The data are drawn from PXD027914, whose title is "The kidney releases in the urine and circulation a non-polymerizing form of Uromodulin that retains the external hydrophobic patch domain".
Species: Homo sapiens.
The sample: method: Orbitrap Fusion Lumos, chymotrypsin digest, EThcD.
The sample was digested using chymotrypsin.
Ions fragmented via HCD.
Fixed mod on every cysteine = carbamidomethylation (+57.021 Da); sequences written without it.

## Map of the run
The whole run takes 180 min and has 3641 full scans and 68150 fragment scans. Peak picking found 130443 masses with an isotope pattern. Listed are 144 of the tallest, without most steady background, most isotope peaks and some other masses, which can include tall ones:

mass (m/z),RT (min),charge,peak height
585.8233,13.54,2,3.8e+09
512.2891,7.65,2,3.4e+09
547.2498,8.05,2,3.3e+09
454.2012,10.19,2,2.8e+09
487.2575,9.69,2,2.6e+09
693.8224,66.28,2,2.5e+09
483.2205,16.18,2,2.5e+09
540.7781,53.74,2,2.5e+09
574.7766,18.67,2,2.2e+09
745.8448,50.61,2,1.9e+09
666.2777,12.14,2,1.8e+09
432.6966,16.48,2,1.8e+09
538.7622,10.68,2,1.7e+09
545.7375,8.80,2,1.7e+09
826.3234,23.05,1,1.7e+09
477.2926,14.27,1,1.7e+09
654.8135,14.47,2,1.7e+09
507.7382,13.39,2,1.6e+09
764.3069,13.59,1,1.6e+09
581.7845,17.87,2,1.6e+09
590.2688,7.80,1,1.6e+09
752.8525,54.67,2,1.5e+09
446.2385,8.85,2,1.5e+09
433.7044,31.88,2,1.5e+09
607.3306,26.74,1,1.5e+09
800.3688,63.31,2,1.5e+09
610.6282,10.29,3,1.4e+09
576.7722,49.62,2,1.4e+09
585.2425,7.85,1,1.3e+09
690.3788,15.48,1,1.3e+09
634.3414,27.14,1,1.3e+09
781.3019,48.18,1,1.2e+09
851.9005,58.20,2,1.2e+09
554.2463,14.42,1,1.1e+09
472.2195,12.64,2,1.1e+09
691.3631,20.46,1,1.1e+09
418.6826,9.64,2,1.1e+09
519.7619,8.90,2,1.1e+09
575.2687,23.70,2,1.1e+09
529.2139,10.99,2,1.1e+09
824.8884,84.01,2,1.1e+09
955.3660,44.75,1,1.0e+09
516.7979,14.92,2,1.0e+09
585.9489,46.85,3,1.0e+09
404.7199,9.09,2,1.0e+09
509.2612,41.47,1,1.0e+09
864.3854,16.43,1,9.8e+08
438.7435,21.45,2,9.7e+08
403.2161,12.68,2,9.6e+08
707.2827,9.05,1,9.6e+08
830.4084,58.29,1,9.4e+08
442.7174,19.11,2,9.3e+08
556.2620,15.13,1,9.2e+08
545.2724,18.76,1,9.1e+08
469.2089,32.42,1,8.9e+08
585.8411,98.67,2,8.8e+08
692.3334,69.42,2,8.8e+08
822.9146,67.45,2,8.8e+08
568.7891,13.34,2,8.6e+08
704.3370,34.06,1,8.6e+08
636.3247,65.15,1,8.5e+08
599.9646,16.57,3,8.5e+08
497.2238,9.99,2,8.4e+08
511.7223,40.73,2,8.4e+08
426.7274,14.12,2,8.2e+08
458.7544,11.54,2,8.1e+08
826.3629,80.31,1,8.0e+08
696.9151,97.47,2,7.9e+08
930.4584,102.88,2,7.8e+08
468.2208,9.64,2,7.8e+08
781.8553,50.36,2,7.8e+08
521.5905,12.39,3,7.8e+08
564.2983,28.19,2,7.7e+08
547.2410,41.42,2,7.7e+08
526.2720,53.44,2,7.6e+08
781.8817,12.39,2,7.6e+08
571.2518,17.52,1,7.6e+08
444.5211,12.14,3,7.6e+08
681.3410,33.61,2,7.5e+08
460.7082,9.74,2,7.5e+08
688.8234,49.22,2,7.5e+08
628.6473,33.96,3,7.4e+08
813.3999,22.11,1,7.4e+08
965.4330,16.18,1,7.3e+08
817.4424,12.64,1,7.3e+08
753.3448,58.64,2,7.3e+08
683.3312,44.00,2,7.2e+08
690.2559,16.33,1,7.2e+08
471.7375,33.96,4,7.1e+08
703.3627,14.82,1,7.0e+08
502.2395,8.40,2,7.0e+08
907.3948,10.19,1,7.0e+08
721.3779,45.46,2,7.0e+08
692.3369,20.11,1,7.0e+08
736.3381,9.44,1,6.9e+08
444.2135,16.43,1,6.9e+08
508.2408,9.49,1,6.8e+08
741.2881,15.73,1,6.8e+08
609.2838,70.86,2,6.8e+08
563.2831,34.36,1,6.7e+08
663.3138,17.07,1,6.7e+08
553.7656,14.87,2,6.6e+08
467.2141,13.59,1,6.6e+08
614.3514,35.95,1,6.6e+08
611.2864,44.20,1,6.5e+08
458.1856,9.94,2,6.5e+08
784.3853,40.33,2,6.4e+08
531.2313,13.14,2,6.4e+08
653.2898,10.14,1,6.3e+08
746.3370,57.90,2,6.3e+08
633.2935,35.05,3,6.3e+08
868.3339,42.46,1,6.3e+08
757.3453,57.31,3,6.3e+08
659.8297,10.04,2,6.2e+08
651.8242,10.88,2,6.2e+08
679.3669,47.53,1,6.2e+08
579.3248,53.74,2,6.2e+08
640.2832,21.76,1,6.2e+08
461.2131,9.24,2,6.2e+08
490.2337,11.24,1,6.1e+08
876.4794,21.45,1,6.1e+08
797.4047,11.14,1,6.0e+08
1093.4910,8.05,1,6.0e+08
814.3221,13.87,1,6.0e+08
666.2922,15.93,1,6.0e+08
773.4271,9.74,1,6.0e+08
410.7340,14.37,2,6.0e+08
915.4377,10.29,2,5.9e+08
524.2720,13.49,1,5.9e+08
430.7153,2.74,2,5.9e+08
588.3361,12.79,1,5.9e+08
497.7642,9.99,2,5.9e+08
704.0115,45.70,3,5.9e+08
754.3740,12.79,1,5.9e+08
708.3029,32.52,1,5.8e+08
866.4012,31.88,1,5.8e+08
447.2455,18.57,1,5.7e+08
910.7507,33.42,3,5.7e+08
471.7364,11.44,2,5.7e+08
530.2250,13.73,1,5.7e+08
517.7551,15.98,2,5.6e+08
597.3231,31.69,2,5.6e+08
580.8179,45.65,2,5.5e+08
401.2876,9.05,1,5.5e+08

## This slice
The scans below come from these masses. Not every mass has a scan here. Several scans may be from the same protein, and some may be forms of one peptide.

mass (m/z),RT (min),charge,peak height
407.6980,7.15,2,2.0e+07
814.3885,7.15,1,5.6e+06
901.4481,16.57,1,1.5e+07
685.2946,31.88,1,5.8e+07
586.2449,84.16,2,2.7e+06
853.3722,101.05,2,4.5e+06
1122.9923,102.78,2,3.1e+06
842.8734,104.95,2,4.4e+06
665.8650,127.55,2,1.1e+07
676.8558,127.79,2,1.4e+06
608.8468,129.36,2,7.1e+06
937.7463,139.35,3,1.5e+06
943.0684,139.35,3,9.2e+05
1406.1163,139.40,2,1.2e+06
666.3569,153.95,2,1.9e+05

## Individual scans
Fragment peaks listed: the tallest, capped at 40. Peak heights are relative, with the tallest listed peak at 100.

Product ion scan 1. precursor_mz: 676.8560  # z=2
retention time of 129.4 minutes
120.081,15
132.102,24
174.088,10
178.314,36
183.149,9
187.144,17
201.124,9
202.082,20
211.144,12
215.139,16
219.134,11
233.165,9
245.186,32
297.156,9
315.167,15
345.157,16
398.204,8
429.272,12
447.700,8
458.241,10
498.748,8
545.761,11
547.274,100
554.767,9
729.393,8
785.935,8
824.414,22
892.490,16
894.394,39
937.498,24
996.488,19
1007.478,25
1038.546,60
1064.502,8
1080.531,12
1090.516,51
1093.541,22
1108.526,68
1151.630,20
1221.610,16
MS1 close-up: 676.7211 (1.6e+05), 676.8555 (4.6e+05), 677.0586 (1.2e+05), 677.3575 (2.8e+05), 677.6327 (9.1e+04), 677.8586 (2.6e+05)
What each peak is: 132.102: y1 | 174.088: a2 | 187.144: int LT-CO | 201.124: int SL | 202.082: b2 | 215.139: int LT | 245.186: y2 | 297.156: b3-H2O | 315.167: b3 | 398.204: b4-H2O | 824.414: y7 | 894.394: b8 | 937.498: y8 | 1007.478: b9 | 1038.546: y9 | 1080.531: a10 | 1090.516: b10-H2O | 1108.526: b10 | 1151.630: y10 | 1221.610: b11
Ranked matches:
#1 NSLTINNDITLL with a sodium ion in place of a proton (+21.982 Da); the site is not settled [90%]

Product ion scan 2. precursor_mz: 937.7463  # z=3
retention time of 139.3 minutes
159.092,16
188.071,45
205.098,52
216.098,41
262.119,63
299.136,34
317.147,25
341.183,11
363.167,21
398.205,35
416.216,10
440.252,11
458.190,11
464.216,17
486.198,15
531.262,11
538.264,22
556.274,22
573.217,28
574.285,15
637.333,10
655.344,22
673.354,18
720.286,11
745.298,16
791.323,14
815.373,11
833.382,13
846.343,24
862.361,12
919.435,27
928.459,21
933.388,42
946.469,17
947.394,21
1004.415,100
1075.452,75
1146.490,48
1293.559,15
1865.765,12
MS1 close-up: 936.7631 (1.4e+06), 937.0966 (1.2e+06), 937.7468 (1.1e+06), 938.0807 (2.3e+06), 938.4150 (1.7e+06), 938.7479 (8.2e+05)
What each peak is: no assignments
Ranked matches: no confident match

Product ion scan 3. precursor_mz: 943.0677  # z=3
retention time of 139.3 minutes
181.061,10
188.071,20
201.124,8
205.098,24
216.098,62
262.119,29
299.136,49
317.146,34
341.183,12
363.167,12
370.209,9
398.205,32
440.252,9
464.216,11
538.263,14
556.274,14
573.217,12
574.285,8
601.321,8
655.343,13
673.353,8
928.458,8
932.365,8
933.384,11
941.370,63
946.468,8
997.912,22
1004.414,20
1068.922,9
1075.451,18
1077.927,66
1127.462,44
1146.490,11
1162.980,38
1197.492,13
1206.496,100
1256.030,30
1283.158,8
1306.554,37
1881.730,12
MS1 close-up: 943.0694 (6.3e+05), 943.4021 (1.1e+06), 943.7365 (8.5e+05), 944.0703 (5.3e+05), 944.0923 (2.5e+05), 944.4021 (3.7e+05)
What each peak is: 205.098: y1 | 216.098: b2 | 262.119: y2 | 299.136: b3-H2O | 317.146: b3 | 363.167: y3 | 398.205: b4-H2O | 464.216: y4 | 556.274: b6-H2O | 574.285: b6 | 655.343: b7-H2O | 673.353: b7 | 928.458: b9-H2O | 946.468: b9 | 1881.730: y18
Ranked matches:
#1 SQTVSAVCLPSASDDFAAGTTCVTTGW and a calcium ion in place of two protons (+37.947 Da), position not fixed by the fragments [40%]
#2 something unlisted [60%]

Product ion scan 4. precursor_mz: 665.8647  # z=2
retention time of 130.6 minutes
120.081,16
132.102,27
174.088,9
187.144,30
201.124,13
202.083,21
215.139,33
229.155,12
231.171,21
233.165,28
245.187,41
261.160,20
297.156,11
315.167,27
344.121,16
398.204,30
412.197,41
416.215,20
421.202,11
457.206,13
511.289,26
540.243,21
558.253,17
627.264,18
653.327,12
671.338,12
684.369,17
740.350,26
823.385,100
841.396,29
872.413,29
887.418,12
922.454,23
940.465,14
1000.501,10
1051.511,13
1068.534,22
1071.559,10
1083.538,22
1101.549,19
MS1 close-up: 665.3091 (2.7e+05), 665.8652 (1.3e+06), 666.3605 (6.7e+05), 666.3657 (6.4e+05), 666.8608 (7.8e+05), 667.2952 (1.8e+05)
Against scan 1, the neutral mass is about 21.98 Da lighter. The peaks in common include that scan's b2, b3, y1 and y2. Moved by the same mass: that scan's b8 to 872.413.
What each peak is: 132.102: y1 | 174.088: a2 | 202.083: b2 | 245.187: y2 | 297.156: b3-H2O | 315.167: b3 | 344.121: int NND | 398.204: b4-H2O | 416.215: b4 | 457.206: int INND | 511.289: b5-H2O | 872.413: b8 | 1068.534: b10-H2O
Ranked matches:
#1 NSLTINNDITLL [99%]

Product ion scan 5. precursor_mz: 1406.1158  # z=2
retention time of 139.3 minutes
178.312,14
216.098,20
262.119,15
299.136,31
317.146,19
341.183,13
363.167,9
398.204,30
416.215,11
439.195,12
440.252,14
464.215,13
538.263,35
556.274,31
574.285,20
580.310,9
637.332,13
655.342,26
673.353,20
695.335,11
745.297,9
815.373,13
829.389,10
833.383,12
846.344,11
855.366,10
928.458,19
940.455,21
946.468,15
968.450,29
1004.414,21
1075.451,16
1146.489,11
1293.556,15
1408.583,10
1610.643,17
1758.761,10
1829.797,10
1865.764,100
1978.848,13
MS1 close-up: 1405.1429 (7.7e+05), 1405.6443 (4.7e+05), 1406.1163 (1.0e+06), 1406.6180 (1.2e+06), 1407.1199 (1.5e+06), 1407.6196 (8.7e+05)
What each peak is: no assignments
Ranked matches: unassigned

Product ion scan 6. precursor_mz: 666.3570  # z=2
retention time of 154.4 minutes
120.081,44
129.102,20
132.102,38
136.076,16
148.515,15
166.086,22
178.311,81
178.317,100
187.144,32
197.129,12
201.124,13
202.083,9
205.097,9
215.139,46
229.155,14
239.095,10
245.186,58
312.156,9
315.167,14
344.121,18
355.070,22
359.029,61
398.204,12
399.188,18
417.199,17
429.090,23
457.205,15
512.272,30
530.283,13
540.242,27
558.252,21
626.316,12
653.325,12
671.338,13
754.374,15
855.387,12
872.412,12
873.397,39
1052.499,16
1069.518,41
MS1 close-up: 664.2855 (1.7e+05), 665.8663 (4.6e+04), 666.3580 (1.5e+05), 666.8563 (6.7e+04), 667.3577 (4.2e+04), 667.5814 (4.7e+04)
What each peak is: 132.102: y1 | 202.083: b2 | 245.186: y2 | 315.167: b3 | 398.204: b4-H2O | 399.188: b4-NH3 | 512.272: b5-NH3 | 626.316: b6-NH3 | 855.387: b8-H2O | 873.397: b8 | 1069.518: b10-H2O
Ranked matches:
#1 NSLTINN[Deamidated]DITLL [25%]
#2 N[Deamidated]SLTINNDITLL [25%]
#3 NSLTIN[Deamidated]NDITLL [10%]
#4 something unlisted [40%]
Same sequence; the site is what is uncertain.

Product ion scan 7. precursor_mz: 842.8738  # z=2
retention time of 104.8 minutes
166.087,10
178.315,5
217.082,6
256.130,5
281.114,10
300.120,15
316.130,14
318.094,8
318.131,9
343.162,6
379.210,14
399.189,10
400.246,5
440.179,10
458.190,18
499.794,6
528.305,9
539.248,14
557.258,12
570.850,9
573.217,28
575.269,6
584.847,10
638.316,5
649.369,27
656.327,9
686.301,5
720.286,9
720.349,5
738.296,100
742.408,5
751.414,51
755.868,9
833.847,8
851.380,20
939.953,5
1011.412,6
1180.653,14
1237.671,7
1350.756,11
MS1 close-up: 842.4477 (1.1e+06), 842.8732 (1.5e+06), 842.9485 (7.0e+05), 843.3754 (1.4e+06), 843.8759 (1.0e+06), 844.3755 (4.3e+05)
What each peak is: 166.087: y1 | 217.082: b2 | 256.130: int PSA | 281.114: y2 | 300.120: b3-H2O | 318.094: int SDD | 318.131: b3 | 343.162: int PSAS | 399.189: b4-H2O | 458.190: int PSASD | 557.258: b6-H2O | 573.217: int PSASDD | 575.269: b6 | 656.327: b7-H2O | 720.286: y7-H2O | 738.296: y7 | 851.380: y8 | 1011.412: y9
Ranked matches:
#1 SQ[Deamidated]TVSAVCLPSASDDF [95%]

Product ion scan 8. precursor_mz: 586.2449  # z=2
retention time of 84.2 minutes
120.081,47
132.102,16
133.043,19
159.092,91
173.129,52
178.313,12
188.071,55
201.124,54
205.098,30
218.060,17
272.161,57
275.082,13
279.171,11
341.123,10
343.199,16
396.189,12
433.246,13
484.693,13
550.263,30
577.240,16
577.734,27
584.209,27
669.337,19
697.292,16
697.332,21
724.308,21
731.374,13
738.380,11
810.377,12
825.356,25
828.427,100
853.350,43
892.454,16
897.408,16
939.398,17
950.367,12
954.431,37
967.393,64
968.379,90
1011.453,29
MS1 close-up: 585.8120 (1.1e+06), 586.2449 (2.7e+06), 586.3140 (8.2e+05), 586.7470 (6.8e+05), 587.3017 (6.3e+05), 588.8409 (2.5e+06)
What each peak is: 133.043: a1 | 159.092: imm. W | 205.098: y1 | 218.060: b2 | 275.082: b3 | 577.240: precursor-H2O++ | 577.734: precursor-NH3++ | 584.209: y4 | 697.292: y5 | 810.377: y6 | 825.356: a8 | 853.350: b8 | 897.408: y7 | 939.398: a9 | 950.367: b9-NH3 | 954.431: y8 | 967.393: b9 | 1011.453: y9
Ranked matches:
#1 CGGSLINENW, carrying a sodium ion in place of a proton (+21.982 Da) at an undetermined site [90%]

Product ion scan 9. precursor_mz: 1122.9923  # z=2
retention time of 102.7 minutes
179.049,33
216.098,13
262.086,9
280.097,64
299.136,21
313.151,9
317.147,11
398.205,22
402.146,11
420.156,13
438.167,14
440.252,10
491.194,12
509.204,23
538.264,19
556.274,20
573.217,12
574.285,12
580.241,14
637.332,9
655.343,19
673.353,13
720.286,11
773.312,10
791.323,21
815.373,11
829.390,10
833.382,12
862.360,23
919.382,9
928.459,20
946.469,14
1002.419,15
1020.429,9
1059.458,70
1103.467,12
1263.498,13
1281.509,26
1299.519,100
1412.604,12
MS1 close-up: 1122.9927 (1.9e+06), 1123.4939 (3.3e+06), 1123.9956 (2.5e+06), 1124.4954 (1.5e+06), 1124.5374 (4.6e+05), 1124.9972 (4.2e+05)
What each peak is: 179.049: y1 | 216.098: b2 | 262.086: y2-H2O | 280.097: y2 | 299.136: b3-H2O | 317.147: b3 | 398.205: b4-H2O | 420.156: y4-H2O | 438.167: y4 | 491.194: y5-H2O | 509.204: y5 | 556.274: b6-H2O | 573.217: int PSASDD | 574.285: b6 | 580.241: y6 | 655.343: b7-H2O | 673.353: b7 | 815.373: b8-H2O | 833.382: b8 | 928.459: b9-H2O | 946.469: b9 | 1281.509: y13-H2O | 1299.519: y13 | 1412.604: y14
Ranked matches:
#1 SQTVSAVCLPSASDDFAAGTTC [99%]

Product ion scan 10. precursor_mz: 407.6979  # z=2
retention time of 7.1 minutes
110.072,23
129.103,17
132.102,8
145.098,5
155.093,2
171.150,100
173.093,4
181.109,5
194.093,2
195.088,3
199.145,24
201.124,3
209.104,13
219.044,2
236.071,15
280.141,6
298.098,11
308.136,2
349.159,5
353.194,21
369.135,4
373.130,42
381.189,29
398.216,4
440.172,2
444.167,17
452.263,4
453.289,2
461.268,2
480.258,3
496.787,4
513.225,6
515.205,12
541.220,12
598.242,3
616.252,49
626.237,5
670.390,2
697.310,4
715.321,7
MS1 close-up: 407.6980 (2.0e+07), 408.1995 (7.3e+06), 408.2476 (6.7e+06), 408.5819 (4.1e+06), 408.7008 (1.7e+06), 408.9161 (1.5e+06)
What each peak is: 110.072: imm. H | 145.098: int TA-CO | 171.150: a2 | 173.093: int TA | 181.109: int AH-CO | 199.145: b2 | 201.124: int VT | 209.104: int AH | 236.071: y2 | 280.141: int AAH | 298.098: int HC | 349.159: y7-H2O++ | 369.135: int AHC | 373.130: y3 | 381.189: int TAAH | 440.172: int AAHC | 444.167: y4 | 515.205: y5 | 598.242: y6-H2O | 616.252: y6 | 697.310: y7-H2O | 715.321: y7
Ranked matches:
#1 VVTAAHCG [99%]

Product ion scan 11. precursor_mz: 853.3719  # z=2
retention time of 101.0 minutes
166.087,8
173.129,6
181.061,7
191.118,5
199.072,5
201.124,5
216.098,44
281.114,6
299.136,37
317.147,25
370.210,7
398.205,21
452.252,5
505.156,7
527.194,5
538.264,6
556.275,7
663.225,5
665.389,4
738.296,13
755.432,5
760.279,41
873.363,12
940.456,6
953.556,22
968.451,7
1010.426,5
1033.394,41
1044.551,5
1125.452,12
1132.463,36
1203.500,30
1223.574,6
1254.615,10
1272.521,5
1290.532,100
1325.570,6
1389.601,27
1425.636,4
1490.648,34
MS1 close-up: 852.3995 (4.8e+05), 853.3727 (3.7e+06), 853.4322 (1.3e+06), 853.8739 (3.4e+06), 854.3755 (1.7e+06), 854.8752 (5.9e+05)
Compared with scan 9, this peptide measures about 539.24 Da lighter. Shared peaks include that scan's b2 and b3. Moved by the same mass: scan 9's y13 to 760.279 (y7 here), y14 to 873.363 (y8 here).
What each peak is: 166.087: y1 | 173.129: int TV-CO | 199.072: b2-NH3 | 201.124: int TV | 216.098: b2 | 281.114: y2 | 299.136: b3-H2O | 317.147: b3 | 398.205: b4-H2O | 505.156: y4 | 556.275: b6-H2O | 663.225: y6 | 760.279: y7 | 873.363: y8 | 1033.394: y9 | 1132.463: y10 | 1203.500: y11 | 1272.521: y12-H2O | 1290.532: y12 | 1389.601: y13 | 1425.636: b14 | 1490.648: y14
Ranked matches:
#1 SQTVSAVCLPSASDDF and a sodium ion in place of a proton (+21.982 Da), position not fixed by the fragments [90%]

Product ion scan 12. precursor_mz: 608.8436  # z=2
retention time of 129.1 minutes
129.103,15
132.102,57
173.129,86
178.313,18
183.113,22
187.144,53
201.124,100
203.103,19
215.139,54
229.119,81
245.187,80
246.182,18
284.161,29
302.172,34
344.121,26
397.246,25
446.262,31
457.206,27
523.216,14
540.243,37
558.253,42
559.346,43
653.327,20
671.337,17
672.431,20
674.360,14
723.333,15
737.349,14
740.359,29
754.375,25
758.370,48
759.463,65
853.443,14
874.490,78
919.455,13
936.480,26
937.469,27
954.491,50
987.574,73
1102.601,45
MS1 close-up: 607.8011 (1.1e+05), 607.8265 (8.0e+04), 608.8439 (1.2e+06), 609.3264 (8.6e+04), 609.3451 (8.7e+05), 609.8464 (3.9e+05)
Compared with scan 4, the neutral mass is about 114.04 Da lighter. The peaks in common include scan 4's y1 and y2. Moved by the same mass: that scan's b3 to 201.124 (b2 here), b4 to 302.172 (b3 here), b8 to 758.370 (b7 here).
What each peak is: 132.102: y1 | 173.129: a2 | 183.113: b2-H2O | 201.124: b2 | 245.187: y2 | 284.161: b3-H2O | 302.172: b3 | 344.121: int NND | 397.246: b4-H2O | 457.206: int INND | 740.359: b7-H2O | 758.370: b7 | 853.443: b8-H2O | 954.491: b9-H2O
Ranked matches:
#1 SLTINNDITLL [99%]

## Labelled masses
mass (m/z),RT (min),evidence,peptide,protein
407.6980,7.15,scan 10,VVTAAHCG,"Chymotrypsinogen A (P00766) of Bos taurus (or a close relative), a contaminant"
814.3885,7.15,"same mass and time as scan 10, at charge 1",VVTAAHCG,"Chymotrypsinogen A (P00766) of Bos taurus (or a close relative), a contaminant"
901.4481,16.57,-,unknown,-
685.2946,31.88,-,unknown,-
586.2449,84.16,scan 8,CGGSLINENW with a sodium ion in place of a proton (+21.982 Da); the site is not settled,"Chymotrypsinogen A (P00766) of Bos taurus, a contaminant"
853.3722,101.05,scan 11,"SQTVSAVCLPSASDDF plus a sodium ion in place of a proton (+21.982 Da), site not determined","Chymotrypsinogen A (P00766) of Bos taurus, a contaminant"
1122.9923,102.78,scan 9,SQTVSAVCLPSASDDFAAGTTC,"Chymotrypsinogen A (P00766) of Bos taurus, a contaminant"
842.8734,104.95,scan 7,SQ[Deamidated]TVSAVCLPSASDDF,"Chymotrypsinogen A (P00766) of Bos taurus, a contaminant"
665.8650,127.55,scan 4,NSLTINNDITLL,"Chymotrypsinogen A (P00766) of Bos taurus, a contaminant"
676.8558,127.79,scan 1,NSLTINNDITLL with a sodium ion in place of a proton (+21.982 Da); the site is not settled,"Chymotrypsinogen A (P00766) of Bos taurus, a contaminant"
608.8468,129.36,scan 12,SLTINNDITLL,"Chymotrypsinogen A (P00766) of Bos taurus, a contaminant"
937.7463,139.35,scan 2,unknown,-
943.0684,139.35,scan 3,SQTVSAVCLPSASDDFAAGTTCVTTGW with a calcium ion in place of two protons (+37.947 Da) (unlocalised) (only a guess),"Chymotrypsinogen A (P00766) of Bos taurus, a contaminant, if the peptide is right"
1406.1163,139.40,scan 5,unknown,-
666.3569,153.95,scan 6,NSLTINN[Deamidated]DITLL (only a guess),"Chymotrypsinogen A (P00766) of Bos taurus, a contaminant, if the peptide is right"

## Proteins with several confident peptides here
- Scans 1, 4, 7, 8, 9, 10, 11 and 12: 6 peptides of Chymotrypsinogen A (P00766, Bos taurus), a common contaminant. These scans cover residues 42-59, 95-106 and 115-136 of its 245 residues. 1 of the peptides could also come from a close relative. Scans 3 and 6 may belong here too.